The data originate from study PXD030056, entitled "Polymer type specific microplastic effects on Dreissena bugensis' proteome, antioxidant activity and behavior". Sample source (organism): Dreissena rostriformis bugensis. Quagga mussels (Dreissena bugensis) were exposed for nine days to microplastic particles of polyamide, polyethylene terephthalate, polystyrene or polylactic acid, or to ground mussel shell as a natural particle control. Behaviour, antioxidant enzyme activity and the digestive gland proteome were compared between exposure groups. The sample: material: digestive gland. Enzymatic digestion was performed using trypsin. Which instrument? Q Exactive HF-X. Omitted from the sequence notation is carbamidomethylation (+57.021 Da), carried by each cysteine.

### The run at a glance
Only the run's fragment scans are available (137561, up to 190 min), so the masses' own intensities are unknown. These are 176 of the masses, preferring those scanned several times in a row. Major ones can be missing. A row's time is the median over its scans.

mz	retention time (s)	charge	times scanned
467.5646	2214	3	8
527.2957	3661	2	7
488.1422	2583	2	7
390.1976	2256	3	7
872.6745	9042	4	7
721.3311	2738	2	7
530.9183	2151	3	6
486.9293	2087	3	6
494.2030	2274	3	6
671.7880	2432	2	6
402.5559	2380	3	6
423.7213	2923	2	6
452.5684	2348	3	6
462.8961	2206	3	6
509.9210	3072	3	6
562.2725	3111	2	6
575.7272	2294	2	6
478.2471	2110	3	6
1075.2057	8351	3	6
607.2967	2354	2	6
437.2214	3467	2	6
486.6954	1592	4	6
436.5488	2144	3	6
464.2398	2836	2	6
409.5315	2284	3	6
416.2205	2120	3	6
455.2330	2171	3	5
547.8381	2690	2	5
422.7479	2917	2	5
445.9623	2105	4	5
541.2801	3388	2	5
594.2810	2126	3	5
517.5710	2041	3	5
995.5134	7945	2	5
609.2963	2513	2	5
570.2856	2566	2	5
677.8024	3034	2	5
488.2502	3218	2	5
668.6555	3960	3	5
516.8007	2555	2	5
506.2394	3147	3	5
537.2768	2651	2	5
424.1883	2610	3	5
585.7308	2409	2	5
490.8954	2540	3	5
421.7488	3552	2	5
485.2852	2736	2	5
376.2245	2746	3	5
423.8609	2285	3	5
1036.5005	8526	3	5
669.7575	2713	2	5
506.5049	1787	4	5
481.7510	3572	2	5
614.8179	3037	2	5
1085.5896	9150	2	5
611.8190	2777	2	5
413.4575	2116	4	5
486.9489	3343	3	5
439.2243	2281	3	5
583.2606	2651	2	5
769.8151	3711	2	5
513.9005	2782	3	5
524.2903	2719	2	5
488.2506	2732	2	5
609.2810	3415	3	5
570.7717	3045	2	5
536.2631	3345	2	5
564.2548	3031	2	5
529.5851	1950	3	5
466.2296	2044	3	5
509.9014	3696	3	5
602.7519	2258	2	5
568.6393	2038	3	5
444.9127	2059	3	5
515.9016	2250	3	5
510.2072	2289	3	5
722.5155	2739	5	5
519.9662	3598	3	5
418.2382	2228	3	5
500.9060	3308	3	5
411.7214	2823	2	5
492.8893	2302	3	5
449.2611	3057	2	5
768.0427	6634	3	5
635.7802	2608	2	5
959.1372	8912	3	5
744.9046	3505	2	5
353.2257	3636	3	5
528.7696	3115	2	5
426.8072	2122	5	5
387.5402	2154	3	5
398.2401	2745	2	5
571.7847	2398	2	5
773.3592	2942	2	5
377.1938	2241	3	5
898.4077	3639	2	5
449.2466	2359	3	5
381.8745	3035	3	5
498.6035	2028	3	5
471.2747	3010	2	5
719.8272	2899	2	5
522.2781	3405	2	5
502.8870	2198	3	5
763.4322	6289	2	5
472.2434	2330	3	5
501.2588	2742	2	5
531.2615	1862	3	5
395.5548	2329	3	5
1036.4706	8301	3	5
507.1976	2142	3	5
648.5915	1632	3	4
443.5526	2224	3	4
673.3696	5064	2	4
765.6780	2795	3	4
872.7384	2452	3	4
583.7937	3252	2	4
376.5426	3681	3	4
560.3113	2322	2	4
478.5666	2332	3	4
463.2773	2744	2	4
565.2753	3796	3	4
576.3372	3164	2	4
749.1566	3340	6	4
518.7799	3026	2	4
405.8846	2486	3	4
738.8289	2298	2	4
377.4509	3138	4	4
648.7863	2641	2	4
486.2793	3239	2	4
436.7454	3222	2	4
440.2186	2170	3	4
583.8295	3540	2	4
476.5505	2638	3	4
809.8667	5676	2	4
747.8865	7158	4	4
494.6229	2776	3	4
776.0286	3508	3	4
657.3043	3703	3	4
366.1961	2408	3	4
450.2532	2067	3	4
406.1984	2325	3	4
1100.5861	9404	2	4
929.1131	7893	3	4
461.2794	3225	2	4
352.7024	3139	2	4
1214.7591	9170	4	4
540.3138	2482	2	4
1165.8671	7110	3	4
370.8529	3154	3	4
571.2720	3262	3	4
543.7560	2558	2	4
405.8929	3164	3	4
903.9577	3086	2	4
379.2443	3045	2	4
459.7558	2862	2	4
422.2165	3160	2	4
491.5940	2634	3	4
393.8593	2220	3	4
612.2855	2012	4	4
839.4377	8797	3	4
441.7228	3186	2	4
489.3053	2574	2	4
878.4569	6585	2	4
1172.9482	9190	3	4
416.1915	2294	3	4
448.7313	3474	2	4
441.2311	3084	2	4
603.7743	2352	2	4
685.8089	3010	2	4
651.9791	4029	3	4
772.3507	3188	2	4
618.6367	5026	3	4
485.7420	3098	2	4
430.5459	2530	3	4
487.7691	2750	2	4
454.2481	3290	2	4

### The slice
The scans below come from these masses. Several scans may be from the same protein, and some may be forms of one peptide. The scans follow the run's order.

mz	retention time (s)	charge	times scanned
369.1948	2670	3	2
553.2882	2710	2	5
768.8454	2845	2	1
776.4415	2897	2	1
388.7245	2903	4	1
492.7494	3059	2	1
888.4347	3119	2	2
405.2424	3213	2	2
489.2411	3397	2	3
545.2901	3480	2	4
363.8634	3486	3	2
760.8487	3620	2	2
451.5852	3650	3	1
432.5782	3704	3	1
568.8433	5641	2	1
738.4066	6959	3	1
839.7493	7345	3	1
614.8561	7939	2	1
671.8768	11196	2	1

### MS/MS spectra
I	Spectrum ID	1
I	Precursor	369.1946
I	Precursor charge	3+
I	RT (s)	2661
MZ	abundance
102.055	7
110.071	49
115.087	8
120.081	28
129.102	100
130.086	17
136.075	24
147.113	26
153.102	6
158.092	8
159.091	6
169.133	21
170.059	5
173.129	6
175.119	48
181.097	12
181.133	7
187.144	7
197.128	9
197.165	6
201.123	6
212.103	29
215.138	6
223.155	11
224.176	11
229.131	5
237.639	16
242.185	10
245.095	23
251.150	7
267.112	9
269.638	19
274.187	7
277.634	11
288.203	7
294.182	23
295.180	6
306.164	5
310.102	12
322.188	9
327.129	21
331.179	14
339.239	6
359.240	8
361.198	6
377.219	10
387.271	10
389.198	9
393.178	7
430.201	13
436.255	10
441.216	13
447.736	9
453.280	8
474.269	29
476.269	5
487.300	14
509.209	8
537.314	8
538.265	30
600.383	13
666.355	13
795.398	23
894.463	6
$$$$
First choice: KLPNDPM(ox)FK, 99%
From: Citrate synthase (DPMN_018783, A0A9D4NHY0, Dreissena polymorpha)
Assignments:
- 129.10: y1-H2O
- 538.27: y4
- 474.27: y4-CH4SO
- 120.08: imm(F)
- 147.11: y1
- 294.18: y2
- 327.13: int. PND
- 269.64: y4 2+
- 130.09: y1-NH3
- 237.64: y4-CH4SO 2+
- 441.22: y3
- 224.18: b2-H2O
- 377.22: y3-CH4SO
- 242.19: b2
- 436.26: b4-NH3
- 453.28: b4
- 339.24: b3

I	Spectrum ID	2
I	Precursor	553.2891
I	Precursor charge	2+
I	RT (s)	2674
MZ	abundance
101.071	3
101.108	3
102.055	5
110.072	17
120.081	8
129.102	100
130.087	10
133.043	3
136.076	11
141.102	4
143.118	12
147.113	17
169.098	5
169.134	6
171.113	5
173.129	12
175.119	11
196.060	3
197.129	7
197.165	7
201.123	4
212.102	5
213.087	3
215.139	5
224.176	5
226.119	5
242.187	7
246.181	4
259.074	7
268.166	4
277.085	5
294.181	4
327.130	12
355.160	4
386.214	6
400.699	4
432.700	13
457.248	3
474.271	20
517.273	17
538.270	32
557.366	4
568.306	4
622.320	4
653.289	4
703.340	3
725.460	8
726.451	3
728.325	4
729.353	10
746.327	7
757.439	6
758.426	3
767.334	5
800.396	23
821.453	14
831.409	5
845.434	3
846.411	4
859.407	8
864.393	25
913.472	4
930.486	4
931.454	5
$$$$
Same neutral mass as scan 1, in a different charge state and at about the same time. The peaks in common include that scan's b2, y1, y2 and y4.
First choice: KLPNDPM(ox)FK, 99%
From: Citrate synthase (DPMN_018783, A0A9D4NHY0, Dreissena polymorpha)
Assignments:
- 129.10: y1-H2O
- 538.27: y4
- 864.39: y7
- 800.40: y7-CH4SO
- 474.27: y4-CH4SO
- 147.11: y1
- 432.70: y7 2+
- 327.13: int. PND
- 130.09: y1-NH3
- 120.08: imm(F)
- 242.19: b2
- 767.33: y6
- 224.18: b2-H2O
- 294.18: y2
- 400.70: y7-CH4SO 2+
- 568.31: b5
- 101.11: a1
- 703.34: y6-CH4SO

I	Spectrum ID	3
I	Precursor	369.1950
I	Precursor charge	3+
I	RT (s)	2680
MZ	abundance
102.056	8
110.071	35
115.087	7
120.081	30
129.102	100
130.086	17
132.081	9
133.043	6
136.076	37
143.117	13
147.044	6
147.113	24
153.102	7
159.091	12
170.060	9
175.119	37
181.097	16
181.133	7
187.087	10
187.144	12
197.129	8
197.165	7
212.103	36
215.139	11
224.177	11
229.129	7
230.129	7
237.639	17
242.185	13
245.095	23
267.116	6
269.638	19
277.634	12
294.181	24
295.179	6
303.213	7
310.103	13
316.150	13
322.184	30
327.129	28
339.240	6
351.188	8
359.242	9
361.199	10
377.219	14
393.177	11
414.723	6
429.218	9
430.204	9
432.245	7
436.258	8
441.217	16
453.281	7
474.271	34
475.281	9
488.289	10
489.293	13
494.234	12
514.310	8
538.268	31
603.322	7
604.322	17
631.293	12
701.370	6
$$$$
Same neutral mass as scan 2, at another charge and at about the same time. The peaks in common include scan 2's b2, y1, y2 and y4.
First choice: KLPNDPM(ox)FK, 99%
From: Citrate synthase (DPMN_018783, A0A9D4NHY0, Dreissena polymorpha)
Assignments:
- 129.10: y1-H2O
- 474.27: y4-CH4SO
- 538.27: y4
- 120.08: imm(F)
- 327.13: int. PND
- 147.11: y1
- 294.18: y2
- 269.64: y4 2+
- 237.64: y4-CH4SO 2+
- 130.09: y1-NH3
- 441.22: y3
- 377.22: y3-CH4SO
- 242.19: b2
- 224.18: b2-H2O
- 436.26: b4-NH3
- 453.28: b4
- 339.24: b3

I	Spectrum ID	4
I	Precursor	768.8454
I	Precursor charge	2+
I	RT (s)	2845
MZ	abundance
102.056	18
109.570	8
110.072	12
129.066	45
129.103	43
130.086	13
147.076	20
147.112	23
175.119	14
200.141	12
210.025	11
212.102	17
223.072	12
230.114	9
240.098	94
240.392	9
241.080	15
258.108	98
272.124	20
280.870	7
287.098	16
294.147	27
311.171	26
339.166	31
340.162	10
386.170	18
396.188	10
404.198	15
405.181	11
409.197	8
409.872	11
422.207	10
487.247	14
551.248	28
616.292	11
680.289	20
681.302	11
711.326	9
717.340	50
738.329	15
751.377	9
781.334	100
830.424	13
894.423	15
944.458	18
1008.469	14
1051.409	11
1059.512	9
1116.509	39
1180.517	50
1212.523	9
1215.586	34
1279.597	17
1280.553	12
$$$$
First choice: EQVGDNITEQ(deam)QM(ox)K, 95%
From: Citrate synthase (DPMN_018783, A0A9D4NHY0, Dreissena polymorpha)
Assignments:
- 781.33: y6
- 258.11: b2
- 240.10: b2-H2O
- 1180.52: y10
- 717.34: y6-CH4SO
- 129.10: y1-H2O
- 1116.51: y10-CH4SO
- 1215.59: y11-CH4SO
- 339.17: b3-H2O
- 551.25: y4
- 294.15: y2
- 147.11: y1
- 680.29: y5
- 272.12: int. VGD
- 102.06: a1
- 386.17: int. VGDN
- 1279.60: y11
- 287.10: int. GDN
- 404.20: y3-H2O
- 894.42: y7
- 738.33: b7-H2O
- 241.08: b2-NH3
- 1008.47: y8
- 830.42: y7-CH4SO
- 130.09: y1-NH3
- 616.29: y5-CH4SO
- 405.18: y3-NH3
- 422.21: y3
- 396.19: b4-H2O
- 230.11: a2

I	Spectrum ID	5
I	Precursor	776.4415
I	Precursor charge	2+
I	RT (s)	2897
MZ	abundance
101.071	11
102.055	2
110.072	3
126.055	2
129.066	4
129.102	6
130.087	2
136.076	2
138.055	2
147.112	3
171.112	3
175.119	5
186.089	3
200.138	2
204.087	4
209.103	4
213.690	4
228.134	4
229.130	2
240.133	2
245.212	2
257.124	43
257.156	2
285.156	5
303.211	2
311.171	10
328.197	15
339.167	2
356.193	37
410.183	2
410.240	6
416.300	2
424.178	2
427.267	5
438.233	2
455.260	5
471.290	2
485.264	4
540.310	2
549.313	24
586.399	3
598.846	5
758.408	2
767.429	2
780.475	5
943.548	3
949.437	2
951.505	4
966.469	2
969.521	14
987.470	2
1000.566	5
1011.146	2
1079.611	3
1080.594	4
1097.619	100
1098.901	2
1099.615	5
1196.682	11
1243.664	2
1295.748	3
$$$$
First choice: AGQVVPGYGHAVLRK, 99%
From: Citrate synthase (DPMN_018783, A0A9D4NHY0, Dreissena polymorpha)
Assignments:
- 1097.62: y10
- 257.12: b3
- 356.19: b4
- 549.31: y10 2+
- 328.20: a4
- 101.07: a2
- 1196.68: y11
- 129.10: y1-H2O
- 427.27: a5
- 598.85: y11 2+
- 1000.57: y9
- 285.16: int. GQV
- 455.26: b5
- 780.48: y7
- 1080.59: y10-NH3
- 209.10: int. HA
- 129.07: b2
- 228.13: int. QV
- 110.07: imm(H)
- 1295.75: y12
- 186.09: int. GQ
- 943.55: y8
- 147.11: y1
- 586.40: y5
- 171.11: int. AV
- 438.23: b5-NH3
- 136.08: imm(Y)
- 949.44: b10-NH3
- 339.17: b4-NH3
- 416.30: y3
- 966.47: b10
- 200.14: int. QV-CO
- 303.21: y2
- 767.43: precursor-H2O 2+
- 229.13: a3
- 130.09: y1-NH3

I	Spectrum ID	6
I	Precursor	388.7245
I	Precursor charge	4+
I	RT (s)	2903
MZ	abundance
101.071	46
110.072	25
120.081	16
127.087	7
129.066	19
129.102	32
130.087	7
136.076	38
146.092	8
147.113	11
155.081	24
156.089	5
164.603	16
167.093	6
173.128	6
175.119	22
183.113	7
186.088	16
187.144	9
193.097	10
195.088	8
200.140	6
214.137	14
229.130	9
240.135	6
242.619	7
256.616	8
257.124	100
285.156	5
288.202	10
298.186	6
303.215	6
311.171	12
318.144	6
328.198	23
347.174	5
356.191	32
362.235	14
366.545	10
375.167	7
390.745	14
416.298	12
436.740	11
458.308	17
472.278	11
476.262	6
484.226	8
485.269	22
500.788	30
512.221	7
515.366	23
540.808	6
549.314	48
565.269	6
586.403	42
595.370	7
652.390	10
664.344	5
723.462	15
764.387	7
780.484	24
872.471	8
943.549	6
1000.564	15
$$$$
Same neutral mass as scan 5, at another charge and at about the same time. The peaks in common include that scan's y1, y2, y3, y5, y7, y8, y9 and y10 2+.
First choice: AGQVVPGYGHAVLRK, 99%
From: Citrate synthase (DPMN_018783, A0A9D4NHY0, Dreissena polymorpha)
Assignments:
- 257.12: b3
- 549.31: y10 2+
- 101.07: a2
- 586.40: y5
- 136.08: imm(Y)
- 129.10: y1-H2O
- 356.19: b4
- 500.79: y9 2+
- 110.07: imm(H)
- 780.48: y7
- 155.08: int. PG
- 328.20: a4
- 515.37: y4
- 129.07: b2
- 186.09: int. GQ
- 723.46: y6
- 1000.56: y9
- 362.24: y6 2+
- 390.75: y7 2+
- 416.30: y3
- 147.11: y1
- 472.28: y8 2+
- 366.55: y10 3+
- 229.13: a3
- 195.09: int. GH
- 375.17: int. PGYG
- 512.22: int. PGYGH
- 130.09: y1-NH3
- 127.09: int. PG-CO
- 167.09: int. GH-CO
- 943.55: y8
- 303.22: y2
- 318.14: int. PGY
- 200.14: y3-NH3 2+
- 285.16: int. GQV

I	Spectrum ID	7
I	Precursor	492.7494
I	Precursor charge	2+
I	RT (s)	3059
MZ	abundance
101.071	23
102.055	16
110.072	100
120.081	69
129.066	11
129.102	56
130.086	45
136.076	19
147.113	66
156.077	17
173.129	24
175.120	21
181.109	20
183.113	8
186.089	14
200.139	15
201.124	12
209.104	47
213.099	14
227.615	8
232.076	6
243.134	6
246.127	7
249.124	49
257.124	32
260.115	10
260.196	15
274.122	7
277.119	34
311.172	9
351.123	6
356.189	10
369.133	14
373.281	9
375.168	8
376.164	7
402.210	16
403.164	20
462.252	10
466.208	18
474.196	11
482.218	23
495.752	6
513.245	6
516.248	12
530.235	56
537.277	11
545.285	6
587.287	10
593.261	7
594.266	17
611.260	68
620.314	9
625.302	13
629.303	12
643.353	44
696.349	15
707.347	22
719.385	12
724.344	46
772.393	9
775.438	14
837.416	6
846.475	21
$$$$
Compared with scan 5, the neutral mass is about 567.38 Da lighter. The peaks in common include scan 5's b2, b3 and b4. Shifted by that mass: scan 5's y8 to 376.16 (y3 here), y10 to 530.24 (y5 here), y11 to 629.30 (y6 here).
First choice: AGQVVPGYGH, 99%
From: Citrate synthase (DPMN_018783, A0A9D4NHY0, Dreissena polymorpha)
Assignments:
- 110.07: imm(H)
- 530.24: y5
- 257.12: b3
- 101.07: a2
- 136.08: imm(Y)
- 156.08: y1
- 213.10: y2
- 629.30: y6
- 129.07: b2
- 356.19: b4
- 772.39: b8
- 375.17: int. PGYG
- 376.16: y3

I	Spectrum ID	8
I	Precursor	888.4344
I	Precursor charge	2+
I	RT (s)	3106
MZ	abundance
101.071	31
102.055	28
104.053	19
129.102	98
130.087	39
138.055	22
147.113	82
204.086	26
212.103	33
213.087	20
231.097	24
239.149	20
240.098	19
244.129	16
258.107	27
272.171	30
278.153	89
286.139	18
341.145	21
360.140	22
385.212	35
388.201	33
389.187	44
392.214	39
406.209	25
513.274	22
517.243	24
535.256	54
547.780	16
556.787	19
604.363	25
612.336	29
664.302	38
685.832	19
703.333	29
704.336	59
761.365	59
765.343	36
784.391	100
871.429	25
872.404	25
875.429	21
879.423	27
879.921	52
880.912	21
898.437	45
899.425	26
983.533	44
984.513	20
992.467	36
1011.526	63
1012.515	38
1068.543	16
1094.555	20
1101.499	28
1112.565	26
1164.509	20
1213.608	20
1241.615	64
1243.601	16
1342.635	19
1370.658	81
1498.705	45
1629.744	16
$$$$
First choice: VREQVGDNITEQ(deam)QMK, 99%
From: Citrate synthase (DPMN_018783, A0A9D4NHY0, Dreissena polymorpha)
Assignments:
- 784.39: b7
- 129.10: y1-H2O
- 278.15: y2
- 147.11: y1
- 1370.66: b12
- 1241.62: b11
- 1011.53: b9
- 535.26: y4
- 879.92: precursor-NH3 2+
- 898.44: b8
- 1498.71: b13
- 389.19: y3-NH3
- 130.09: y1-NH3
- 664.30: y5
- 765.34: y6
- 992.47: y8
- 385.21: b3
- 388.20: y3-H2O
- 101.07: imm(Q)
- 612.34: b5
- 102.06: imm(E)
- 258.11: int. EQ
- 879.42: precursor-H2O 2+
- 1112.57: b10
- 406.21: y3
- 231.10: int. TE
- 517.24: y4-H2O
- 513.27: b4
- 360.14: int. TEQ(deam)
- 1164.51: y10
- 213.09: int. TE-H2O
- 239.15: b2-NH3
- 1213.61: a11
- 1094.56: b10-H2O
- 240.10: int. EQ-H2O
- 104.05: imm(M)
- 556.79: b10 2+
- 685.83: b12 2+
- 547.78: b10-H2O 2+
- 1629.74: b14

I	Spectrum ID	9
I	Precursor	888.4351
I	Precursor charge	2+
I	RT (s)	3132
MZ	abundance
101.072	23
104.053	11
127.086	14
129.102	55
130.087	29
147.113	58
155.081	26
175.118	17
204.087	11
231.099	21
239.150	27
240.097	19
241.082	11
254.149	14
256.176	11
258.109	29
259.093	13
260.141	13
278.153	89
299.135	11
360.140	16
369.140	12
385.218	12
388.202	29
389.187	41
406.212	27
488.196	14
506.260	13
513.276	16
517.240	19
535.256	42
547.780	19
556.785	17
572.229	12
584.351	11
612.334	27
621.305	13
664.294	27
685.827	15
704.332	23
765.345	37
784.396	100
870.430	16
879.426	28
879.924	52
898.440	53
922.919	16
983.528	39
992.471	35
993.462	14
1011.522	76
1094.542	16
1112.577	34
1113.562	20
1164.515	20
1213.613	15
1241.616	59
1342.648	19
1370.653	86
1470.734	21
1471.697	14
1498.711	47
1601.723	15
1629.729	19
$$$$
Same precursor as scan 8 and at about the same time. The peaks in common include that scan's y1, y2, y3, y4, y5, y6, y8 and y10.
First choice: VREQVGDNITEQ(deam)QMK, 99%
From: Citrate synthase (DPMN_018783, A0A9D4NHY0, Dreissena polymorpha)
Assignments:
- 784.40: b7
- 278.15: y2
- 1370.65: b12
- 1011.52: b9
- 1241.62: b11
- 147.11: y1
- 129.10: y1-H2O
- 898.44: b8
- 879.92: precursor-NH3 2+
- 1498.71: b13
- 535.26: y4
- 389.19: y3-NH3
- 983.53: a9
- 765.35: y6
- 992.47: y8
- 1112.58: b10
- 130.09: y1-NH3
- 258.11: int. EQ
- 388.20: y3-H2O
- 879.43: precursor-H2O 2+
- 664.29: y5
- 406.21: y3
- 239.15: b2-NH3
- 101.07: imm(Q)
- 231.10: int. TE
- 1164.52: y10
- 547.78: b10-H2O 2+
- 517.24: y4-H2O
- 240.10: int. EQ-H2O
- 1629.73: b14
- 556.79: b10 2+
- 360.14: int. TEQ(deam)
- 513.28: b4
- 1094.54: b10-H2O
- 685.83: b12 2+
- 1213.61: a11
- 488.20: int. TEQ(deam)Q
- 260.14: y2-H2O
- 621.31: b11 2+
- 506.26: b9 2+
- 259.09: int. EQ(deam)
- 385.22: b3
- 241.08: int. EQ(deam)-H2O
- 256.18: b2
- 104.05: imm(M)

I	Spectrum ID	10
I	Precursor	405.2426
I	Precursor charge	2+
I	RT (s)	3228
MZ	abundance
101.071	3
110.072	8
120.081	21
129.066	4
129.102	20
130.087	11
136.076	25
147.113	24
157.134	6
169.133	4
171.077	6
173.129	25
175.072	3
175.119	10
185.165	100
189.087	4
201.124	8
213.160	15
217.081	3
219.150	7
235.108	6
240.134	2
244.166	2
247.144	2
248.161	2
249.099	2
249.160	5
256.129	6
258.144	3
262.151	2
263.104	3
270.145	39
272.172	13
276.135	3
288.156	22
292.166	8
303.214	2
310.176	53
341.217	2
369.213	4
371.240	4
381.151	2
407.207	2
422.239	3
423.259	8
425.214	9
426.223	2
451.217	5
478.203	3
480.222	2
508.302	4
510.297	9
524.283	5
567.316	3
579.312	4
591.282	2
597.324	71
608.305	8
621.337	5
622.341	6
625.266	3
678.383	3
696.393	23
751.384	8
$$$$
First choice: LVSSLYK, 98%
From: Citrate synthase (DPMN_018783, A0A9D4NHY0, Dreissena polymorpha)
Assignments:
- 185.17: a2
- 597.32: y5
- 310.18: y2
- 270.15: int. SSL-H2O
- 173.13: int. SL-CO
- 136.08: imm(Y)
- 147.11: y1
- 696.39: y6
- 288.16: int. SSL
- 129.10: y1-H2O
- 213.16: b2
- 130.09: y1-NH3
- 510.30: y4
- 423.26: y3
- 292.17: y2-H2O
- 201.12: int. SL
- 451.22: int. SSLY
- 579.31: y5-H2O
- 369.21: b4-H2O
- 175.07: int. SS
- 678.38: y6-H2O

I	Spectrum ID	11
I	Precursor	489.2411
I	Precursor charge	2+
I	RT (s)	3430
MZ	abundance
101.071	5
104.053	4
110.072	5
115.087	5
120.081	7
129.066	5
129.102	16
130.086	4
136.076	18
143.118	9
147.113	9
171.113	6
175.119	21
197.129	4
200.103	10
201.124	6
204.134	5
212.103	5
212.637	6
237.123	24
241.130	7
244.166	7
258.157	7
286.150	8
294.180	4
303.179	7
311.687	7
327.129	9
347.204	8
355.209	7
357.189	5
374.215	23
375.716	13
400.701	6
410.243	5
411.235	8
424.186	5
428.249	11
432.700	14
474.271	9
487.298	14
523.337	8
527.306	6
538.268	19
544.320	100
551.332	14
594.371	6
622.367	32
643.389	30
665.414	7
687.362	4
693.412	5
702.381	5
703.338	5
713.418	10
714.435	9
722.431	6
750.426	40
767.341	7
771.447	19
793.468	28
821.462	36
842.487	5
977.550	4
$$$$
Relative to scan 1, the neutral mass is about 128.09 Da lighter. The peaks in common include scan 1's y1, y2 and y4.
First choice: LPNDPM(ox)FK, 90%
From: Citrate synthase (DPMN_018783, A0A9D4NHY0, Dreissena polymorpha)
Assignments:
- 538.27: y4
- 129.10: y1-H2O
- 432.70: y7 2+
- 147.11: y1
- 474.27: y4-CH4SO
- 120.08: imm(F)
- 767.34: y6
- 400.70: y7-CH4SO 2+
- 703.34: y6-CH4SO
- 424.19: y3-NH3
- 104.05: imm(M)
- 294.18: y2
- 130.09: y1-NH3
Likely co-fragmented peptide: TRPPVAAGAVGLAQR (3+, m/z 488.62): y1 175.12, b2 258.16, y2 303.18, b3 355.21, y3 374.22, y4 487.30, y5 544.32, b5 551.33, b6 622.37, y6 643.39, b8 750.43, y8 771.45, b9 821.46, y9 842.49, b11 977.55

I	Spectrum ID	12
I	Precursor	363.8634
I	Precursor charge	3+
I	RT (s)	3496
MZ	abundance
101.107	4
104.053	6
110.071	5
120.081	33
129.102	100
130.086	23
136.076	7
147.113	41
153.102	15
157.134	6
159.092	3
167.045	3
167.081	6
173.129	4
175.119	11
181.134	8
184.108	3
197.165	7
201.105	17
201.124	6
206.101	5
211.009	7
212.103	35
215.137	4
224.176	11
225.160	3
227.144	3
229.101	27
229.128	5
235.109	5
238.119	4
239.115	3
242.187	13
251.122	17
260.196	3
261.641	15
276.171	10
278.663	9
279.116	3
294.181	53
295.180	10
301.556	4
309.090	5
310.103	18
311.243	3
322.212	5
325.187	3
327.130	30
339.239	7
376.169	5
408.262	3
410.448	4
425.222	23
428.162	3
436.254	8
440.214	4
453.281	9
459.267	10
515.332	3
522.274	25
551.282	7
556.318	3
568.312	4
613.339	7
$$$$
Compared with scan 1, the neutral mass is about 15.99 Da lighter. Recurring here: scan 1's b2, b3, b4, y1 and y2. Moved by the same mass, divided by the ion's charge: scan 1's y3 to 425.22, y4 to 522.27, y4 2+ to 261.64.
First choice: KLPNDPMFK, 99%
From: Citrate synthase (DPMN_018783, A0A9D4NHY0, Dreissena polymorpha)
Assignments:
- 129.10: y1-H2O
- 294.18: y2
- 147.11: y1
- 212.10: int. PN
- 120.08: imm(F)
- 327.13: int. PND
- 229.10: int. PM
- 522.27: y4
- 130.09: y1-NH3
- 425.22: y3
- 251.12: int. MF-CO
- 201.11: int. PM-CO
- 261.64: y4 2+
- 242.19: b2
- 224.18: b2-H2O
- 276.17: y2-H2O
- 453.28: b4
- 436.25: b4-NH3
- 551.28: b5-NH3
- 339.24: b3
- 104.05: imm(M)
- 376.17: int. PMF
- 322.21: b3-NH3
- 440.21: int. LPND
- 568.31: b5
- 101.11: a1
- 325.19: int. LPN
- 279.12: int. MF
- 184.11: int. PN-CO
- 225.16: b2-NH3
- 311.24: a3
- 227.14: b4 2+

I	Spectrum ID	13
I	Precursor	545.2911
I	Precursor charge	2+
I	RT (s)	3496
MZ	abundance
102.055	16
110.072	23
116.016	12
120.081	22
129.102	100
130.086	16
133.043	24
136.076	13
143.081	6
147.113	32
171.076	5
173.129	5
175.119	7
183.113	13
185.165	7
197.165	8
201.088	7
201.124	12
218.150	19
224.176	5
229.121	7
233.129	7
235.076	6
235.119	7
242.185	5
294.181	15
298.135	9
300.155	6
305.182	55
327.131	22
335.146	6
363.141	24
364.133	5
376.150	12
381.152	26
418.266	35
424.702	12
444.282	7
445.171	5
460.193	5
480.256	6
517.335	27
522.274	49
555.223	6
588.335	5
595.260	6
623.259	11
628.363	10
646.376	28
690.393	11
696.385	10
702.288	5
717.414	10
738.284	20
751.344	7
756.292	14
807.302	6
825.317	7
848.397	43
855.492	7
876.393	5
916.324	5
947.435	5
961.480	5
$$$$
The same neutral mass as scan 12, in a different charge state and at about the same time. Shared peaks include scan 12's b2, y1, y2 and y4.
First choice: KLPNDPMFK, 99%
From: Citrate synthase (DPMN_018783, A0A9D4NHY0, Dreissena polymorpha)
Assignments:
- 129.10: y1-H2O
- 522.27: y4
- 848.40: y7
- 147.11: y1
- 120.08: imm(F)
- 327.13: int. PND
- 130.09: y1-NH3
- 294.18: y2
- 424.70: y7 2+
- 751.34: y6
- 555.22: int. PNDPM
- 224.18: b2-H2O
- 242.19: b2
- 702.29: int. PNDPMF
- 961.48: y8

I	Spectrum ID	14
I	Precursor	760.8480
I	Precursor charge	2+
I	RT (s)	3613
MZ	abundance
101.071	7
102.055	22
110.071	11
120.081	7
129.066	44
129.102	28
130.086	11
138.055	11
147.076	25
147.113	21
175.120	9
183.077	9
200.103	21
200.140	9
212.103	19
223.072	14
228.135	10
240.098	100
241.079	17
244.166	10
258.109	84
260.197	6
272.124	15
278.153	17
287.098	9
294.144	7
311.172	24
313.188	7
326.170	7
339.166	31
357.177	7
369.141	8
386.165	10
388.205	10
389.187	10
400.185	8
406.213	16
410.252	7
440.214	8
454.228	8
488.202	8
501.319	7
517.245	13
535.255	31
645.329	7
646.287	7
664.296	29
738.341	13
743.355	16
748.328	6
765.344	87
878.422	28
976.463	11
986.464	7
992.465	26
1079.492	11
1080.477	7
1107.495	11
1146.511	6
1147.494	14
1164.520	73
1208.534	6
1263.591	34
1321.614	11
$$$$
Relative to scan 4, this peptide measures about 15.99 Da lighter. The peaks in common include that scan's b2 and y1. Moved by the same mass: that scan's y2 to 278.15, y3 to 406.21, y4 to 535.26, y5 to 664.30, y6 to 765.34.
First choice: EQVGDNITEQ(deam)QMK, 98%
From: Citrate synthase (DPMN_018783, A0A9D4NHY0, Dreissena polymorpha)
Assignments:
- 240.10: b2-H2O
- 765.34: y6
- 258.11: b2
- 1164.52: y10
- 1263.59: y11
- 339.17: b3-H2O
- 535.26: y4
- 664.30: y5
- 129.10: y1-H2O
- 878.42: y7
- 992.47: y8
- 102.06: a1
- 147.11: y1
- 241.08: b2-NH3
- 278.15: y2
- 406.21: y3
- 272.12: int. VGD
- 1147.49: y10-NH3
- 517.25: y4-H2O
- 738.34: b7-H2O
- 130.09: y1-NH3
- 1107.50: y9
- 388.21: y3-H2O
- 386.17: int. VGDN
- 228.14: int. QV
- 389.19: y3-NH3
- 200.14: int. QV-CO
- 287.10: int. GDN
- 488.20: int. TEQ(deam)Q
- 400.19: int. QVGD
- 357.18: b3
- 101.07: imm(Q)
- 646.29: y5-H2O
- 1146.51: y10-H2O

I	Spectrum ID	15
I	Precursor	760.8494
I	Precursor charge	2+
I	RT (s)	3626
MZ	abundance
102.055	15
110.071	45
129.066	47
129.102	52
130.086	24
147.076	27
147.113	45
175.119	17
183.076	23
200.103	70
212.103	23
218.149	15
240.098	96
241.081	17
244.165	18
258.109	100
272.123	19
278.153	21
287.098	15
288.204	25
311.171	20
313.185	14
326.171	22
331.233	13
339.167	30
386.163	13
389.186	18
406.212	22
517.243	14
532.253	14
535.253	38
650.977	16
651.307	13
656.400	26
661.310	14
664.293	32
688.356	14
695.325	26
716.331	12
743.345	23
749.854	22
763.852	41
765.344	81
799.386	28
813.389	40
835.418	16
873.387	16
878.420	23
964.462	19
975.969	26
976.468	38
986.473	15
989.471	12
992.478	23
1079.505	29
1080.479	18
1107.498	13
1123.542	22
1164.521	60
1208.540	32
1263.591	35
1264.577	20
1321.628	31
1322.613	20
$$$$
Same precursor as scan 14 and at about the same time. Shared peaks include scan 14's y4, y5, y6, y7, y8, y9, y10 and y11.
First choice: EQVGDNITEQ(deam)QMK, 95%
From: Citrate synthase (DPMN_018783, A0A9D4NHY0, Dreissena polymorpha)
Assignments:
- 258.11: b2
- 240.10: b2-H2O
- 765.34: y6
- 1164.52: y10
- 129.10: y1-H2O
- 147.11: y1
- 535.25: y4
- 1263.59: y11
- 664.29: y5
- 339.17: b3-H2O
- 130.09: y1-NH3
- 878.42: y7
- 992.48: y8
- 406.21: y3
- 278.15: y2
- 272.12: int. VGD
- 389.19: y3-NH3
- 241.08: b2-NH3
- 102.06: a1
- 287.10: int. GDN
- 517.24: y4-H2O
- 1107.50: y9

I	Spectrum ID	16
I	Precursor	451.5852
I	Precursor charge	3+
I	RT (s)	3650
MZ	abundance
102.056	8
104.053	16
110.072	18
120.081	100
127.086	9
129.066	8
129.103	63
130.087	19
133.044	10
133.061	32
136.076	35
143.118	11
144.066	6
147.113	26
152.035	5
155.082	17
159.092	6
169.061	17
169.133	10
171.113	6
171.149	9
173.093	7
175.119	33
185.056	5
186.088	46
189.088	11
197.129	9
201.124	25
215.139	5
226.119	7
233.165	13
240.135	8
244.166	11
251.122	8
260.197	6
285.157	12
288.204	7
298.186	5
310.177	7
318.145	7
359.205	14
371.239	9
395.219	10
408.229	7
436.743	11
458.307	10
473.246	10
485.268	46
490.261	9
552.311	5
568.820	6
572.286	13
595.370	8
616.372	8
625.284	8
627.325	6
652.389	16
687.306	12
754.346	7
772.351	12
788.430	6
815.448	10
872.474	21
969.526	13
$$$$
First choice: GQVVPGYGHAVLR, 99%
From: Citrate synthase (DPMN_018783, A0A9D4NHY0, Dreissena polymorpha)
Assignments:
- 485.27: y9 2+
- 186.09: b2
- 136.08: imm(Y)
- 175.12: y1
- 872.47: y8
- 110.07: imm(H)
- 169.06: b2-NH3
- 652.39: y6
- 969.53: y9
- 285.16: b3
- 436.74: y8 2+
- 458.31: y4
- 815.45: y7
- 595.37: y5
- 408.23: y7 2+
- 288.20: y2
- 318.15: int. PGY
- 298.19: y5 2+

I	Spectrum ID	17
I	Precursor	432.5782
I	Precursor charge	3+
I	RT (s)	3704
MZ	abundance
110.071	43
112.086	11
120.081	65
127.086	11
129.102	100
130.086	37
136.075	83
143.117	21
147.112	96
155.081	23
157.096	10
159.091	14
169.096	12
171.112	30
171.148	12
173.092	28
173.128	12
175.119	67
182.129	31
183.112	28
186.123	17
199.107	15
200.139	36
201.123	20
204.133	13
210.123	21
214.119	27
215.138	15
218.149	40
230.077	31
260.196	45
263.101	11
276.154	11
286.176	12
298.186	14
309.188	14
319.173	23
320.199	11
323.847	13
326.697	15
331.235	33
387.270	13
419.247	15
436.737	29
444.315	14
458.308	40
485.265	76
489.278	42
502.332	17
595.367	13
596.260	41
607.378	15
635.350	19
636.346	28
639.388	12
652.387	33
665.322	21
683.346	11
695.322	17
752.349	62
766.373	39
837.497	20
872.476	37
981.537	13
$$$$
Against scan 16, this peptide measures about 57.02 Da lighter. Shared peaks include scan 16's y1, y4, y5, y5 2+, y6, y8, y8 2+ and y9 2+.
First choice: QVVPGYGHAVLR, 99%
From: Citrate synthase (DPMN_018783, A0A9D4NHY0, Dreissena polymorpha)
Assignments:
- 136.08: imm(Y)
- 485.27: y9 2+
- 175.12: y1
- 110.07: imm(H)
- 458.31: y4
- 872.48: y8
- 200.14: a2
- 652.39: y6
- 436.74: y8 2+
- 210.12: b2-H2O
- 326.70: y6 2+
- 298.19: y5 2+
- 309.19: b3-H2O
- 595.37: y5
- 387.27: y3
- 323.85: y9 3+
- 683.35: b7-H2O
- 112.09: imm(R-NH3)

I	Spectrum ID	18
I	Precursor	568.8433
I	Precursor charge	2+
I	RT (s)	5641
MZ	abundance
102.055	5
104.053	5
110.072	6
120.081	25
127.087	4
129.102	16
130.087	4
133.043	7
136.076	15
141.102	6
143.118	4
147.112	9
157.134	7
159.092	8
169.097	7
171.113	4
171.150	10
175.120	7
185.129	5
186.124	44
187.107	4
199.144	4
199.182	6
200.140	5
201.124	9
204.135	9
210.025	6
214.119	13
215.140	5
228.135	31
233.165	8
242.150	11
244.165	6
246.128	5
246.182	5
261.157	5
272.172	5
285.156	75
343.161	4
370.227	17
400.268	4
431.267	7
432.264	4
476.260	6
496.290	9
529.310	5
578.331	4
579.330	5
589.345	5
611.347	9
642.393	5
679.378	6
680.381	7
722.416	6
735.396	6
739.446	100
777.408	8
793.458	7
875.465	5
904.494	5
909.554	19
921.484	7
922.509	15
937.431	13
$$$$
First choice: (carb)-ALGLPLERPK, 80%
From: Citrate synthase (DPMN_018783, A0A9D4NHY0, Dreissena polymorpha), if the peptide is right
Assignments:
- 739.45: y6
- 285.16: b3
- 228.14: b2
- 909.55: y8
- 370.23: y6 2+
- 129.10: y1-H2O
- 496.29: int. PLER
- 147.11: y1
- 722.42: y6-NH3
- 244.17: y2
- 529.31: y4
- 642.39: y5
- 102.06: imm(E)
- 200.14: a2
- 130.09: y1-NH3
- 400.27: y3
- 171.11: int. LG
- 143.12: int. LG-CO

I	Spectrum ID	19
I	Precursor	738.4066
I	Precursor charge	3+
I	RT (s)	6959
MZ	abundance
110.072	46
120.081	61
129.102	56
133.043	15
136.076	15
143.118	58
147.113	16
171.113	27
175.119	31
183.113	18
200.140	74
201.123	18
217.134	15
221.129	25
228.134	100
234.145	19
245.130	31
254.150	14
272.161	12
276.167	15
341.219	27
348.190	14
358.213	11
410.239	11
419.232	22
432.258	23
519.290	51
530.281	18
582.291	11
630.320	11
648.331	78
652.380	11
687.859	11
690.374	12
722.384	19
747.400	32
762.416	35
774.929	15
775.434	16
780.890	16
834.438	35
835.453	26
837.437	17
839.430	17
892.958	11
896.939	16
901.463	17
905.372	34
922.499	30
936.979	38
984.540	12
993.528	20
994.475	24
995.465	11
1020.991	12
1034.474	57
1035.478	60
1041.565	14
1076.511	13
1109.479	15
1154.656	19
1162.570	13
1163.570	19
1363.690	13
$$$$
First choice: none found
Seems to contain ions of: NILSVNAEDFDCSVESGVTR (3+, m/z 738.01): y1 175.12, b2 228.13, y2 276.17, b3 341.22, y4 432.26, y5 519.29, y6 648.33, y7 747.40

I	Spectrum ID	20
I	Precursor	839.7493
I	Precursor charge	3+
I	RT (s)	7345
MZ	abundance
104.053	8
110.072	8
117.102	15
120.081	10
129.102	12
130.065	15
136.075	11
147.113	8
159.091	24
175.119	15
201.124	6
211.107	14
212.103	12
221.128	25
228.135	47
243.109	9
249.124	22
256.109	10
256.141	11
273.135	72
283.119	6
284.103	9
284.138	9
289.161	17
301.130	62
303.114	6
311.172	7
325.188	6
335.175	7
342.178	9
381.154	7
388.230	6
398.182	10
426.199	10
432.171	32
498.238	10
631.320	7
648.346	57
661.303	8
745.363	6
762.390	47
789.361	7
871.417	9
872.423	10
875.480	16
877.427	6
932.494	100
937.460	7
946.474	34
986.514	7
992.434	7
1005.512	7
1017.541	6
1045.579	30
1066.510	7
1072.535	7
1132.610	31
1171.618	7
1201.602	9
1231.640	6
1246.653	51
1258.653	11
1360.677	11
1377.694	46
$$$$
First choice: VQNPWPNVDAHSGVLLQYYGMK at M+1, 90%
From: Citrate synthase (DPMN_018783, A0A9D4NHY0, Dreissena polymorpha)
Assignments:
- 228.14: b2
- 1377.69: y12-H2O
- 946.47: y17 2+
- 159.09: imm(W)
- 211.11: b2-NH3
- 129.10: y1-H2O
- 1258.65: y11
- 136.08: imm(Y)
- 398.18: int. NPW
- 426.20: int. PNVD
- 498.24: y4
- 342.18: b3
- 110.07: imm(H)
- 661.30: y5
- 104.05: imm(M)
- 147.11: y1
- 1171.62: y10
- 311.17: int. PNV
- 937.46: y17-H2O 2+
- 335.18: y3
- 789.36: y6

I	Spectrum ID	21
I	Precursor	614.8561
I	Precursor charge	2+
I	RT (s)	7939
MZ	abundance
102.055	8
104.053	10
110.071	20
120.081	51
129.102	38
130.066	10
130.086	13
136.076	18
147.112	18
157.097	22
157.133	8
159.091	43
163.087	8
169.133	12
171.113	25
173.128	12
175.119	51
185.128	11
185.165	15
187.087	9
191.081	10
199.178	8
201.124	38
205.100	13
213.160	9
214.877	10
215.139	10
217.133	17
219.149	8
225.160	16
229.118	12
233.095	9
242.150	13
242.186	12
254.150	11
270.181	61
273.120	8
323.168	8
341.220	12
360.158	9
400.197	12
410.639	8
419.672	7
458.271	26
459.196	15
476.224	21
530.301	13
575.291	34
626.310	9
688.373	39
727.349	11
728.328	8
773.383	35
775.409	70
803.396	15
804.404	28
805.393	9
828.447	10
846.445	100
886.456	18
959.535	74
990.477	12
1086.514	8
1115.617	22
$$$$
First choice: LGVLASLVWDR, 99%
From: Citrate synthase (DPMN_018783, A0A9D4NHY0, Dreissena polymorpha)
Assignments:
- 846.45: y7
- 959.54: y8
- 775.41: y6
- 270.18: b3
- 175.12: y1
- 159.09: imm(W)
- 688.37: y5
- 129.10: int. GV-CO
- 201.12: int. SL
- 575.29: y4
- 171.11: b2
- 157.10: int. GV
- 1115.62: y10
- 476.22: y3
- 459.20: y3-NH3
- 185.17: int. VL-CO
- 173.13: int. SL-CO
- 341.22: int. GVLA
- 242.19: a3
- 185.13: int. LA
- 213.16: int. VL
- 273.12: y2-NH3
- 157.13: int. LA-CO

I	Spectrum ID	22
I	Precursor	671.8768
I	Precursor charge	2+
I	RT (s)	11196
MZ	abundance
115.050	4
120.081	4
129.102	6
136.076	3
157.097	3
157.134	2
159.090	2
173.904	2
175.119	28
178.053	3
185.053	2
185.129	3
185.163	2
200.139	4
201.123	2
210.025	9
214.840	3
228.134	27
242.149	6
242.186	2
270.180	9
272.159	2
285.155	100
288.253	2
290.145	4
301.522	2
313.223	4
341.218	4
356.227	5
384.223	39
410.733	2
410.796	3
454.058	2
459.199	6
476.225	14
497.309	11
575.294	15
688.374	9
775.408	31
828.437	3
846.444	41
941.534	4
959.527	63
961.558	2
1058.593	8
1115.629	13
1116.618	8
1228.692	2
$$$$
Compared with scan 21, this peptide measures about 114.04 Da heavier. The peaks in common include scan 21's y1, y3, y4, y5, y6, y7, y8 and y10. Moved by the same mass: that scan's b2 to 285.16 (b3 here), b3 to 384.22 (b4 here).
First choice: (carb)-ALGVLASLVWDR, 90%
From: Citrate synthase (DPMN_018783, A0A9D4NHY0, Dreissena polymorpha)
Assignments:
- 285.16: b3
- 959.53: y8
- 846.44: y7
- 384.22: b4
- 775.41: y6
- 175.12: y1
- 228.13: b2
- 575.29: y4
- 476.23: y3
- 1115.63: y10
- 497.31: b5
- 688.37: y5
- 270.18: int. LGV
- 1058.59: y9
- 459.20: y3-NH3
- 129.10: int. GV-CO
- 356.23: a4
- 290.15: y2
- 115.05: b1
- 341.22: int. GVLA
- 200.14: a2
- 828.44: y7-H2O
- 157.10: int. GV
- 185.13: int. LA
- 201.12: int. SL
- 1228.69: y11
- 157.13: int. LA-CO
- 159.09: imm(W)
- 272.16: int. LAS

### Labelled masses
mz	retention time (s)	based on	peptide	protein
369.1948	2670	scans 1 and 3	KLPNDPM(ox)FK	Citrate synthase (A0A9D4NHY0)
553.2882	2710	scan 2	KLPNDPM(ox)FK	Citrate synthase (A0A9D4NHY0)
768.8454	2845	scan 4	EQVGDNITEQ(deam)QM(ox)K	Citrate synthase (A0A9D4NHY0)
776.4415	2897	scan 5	AGQVVPGYGHAVLRK	Citrate synthase (A0A9D4NHY0)
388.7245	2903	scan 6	AGQVVPGYGHAVLRK	Citrate synthase (A0A9D4NHY0)
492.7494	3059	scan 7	AGQVVPGYGH	Citrate synthase (A0A9D4NHY0)
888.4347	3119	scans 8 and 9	VREQVGDNITEQ(deam)QMK	Citrate synthase (A0A9D4NHY0)
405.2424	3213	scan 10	LVSSLYK	Citrate synthase (A0A9D4NHY0)
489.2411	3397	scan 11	LPNDPM(ox)FK	Citrate synthase (A0A9D4NHY0)
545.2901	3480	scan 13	KLPNDPMFK	Citrate synthase (A0A9D4NHY0)
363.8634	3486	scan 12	KLPNDPMFK	Citrate synthase (A0A9D4NHY0)
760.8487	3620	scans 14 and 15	EQVGDNITEQ(deam)QMK	Citrate synthase (A0A9D4NHY0)
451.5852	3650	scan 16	GQVVPGYGHAVLR	Citrate synthase (A0A9D4NHY0)
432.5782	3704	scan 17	QVVPGYGHAVLR	Citrate synthase (A0A9D4NHY0)
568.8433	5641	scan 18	(carb)-ALGLPLERPK (uncertain)	Citrate synthase (A0A9D4NHY0), if the peptide is right
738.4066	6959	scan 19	unassigned	-
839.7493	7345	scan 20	VQNPWPNVDAHSGVLLQYYGMK at M+1	Citrate synthase (A0A9D4NHY0)
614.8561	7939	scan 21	LGVLASLVWDR	Citrate synthase (A0A9D4NHY0)
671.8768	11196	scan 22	(carb)-ALGVLASLVWDR	Citrate synthase (A0A9D4NHY0)

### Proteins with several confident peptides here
- Scans 1, 2, 3, 4, 5, 6, 7, 8, 9, 10, 11, 12, 13, 14, 15, 16, 17, 20, 21 and 22: 12 peptides of Citrate synthase (DPMN_018783, A0A9D4NHY0, Dreissena polymorpha). These scans cover residues 316-330, 339-353, 368-383, 395-416 and 430-441 of its 467 residues. Scan 18 may belong here too.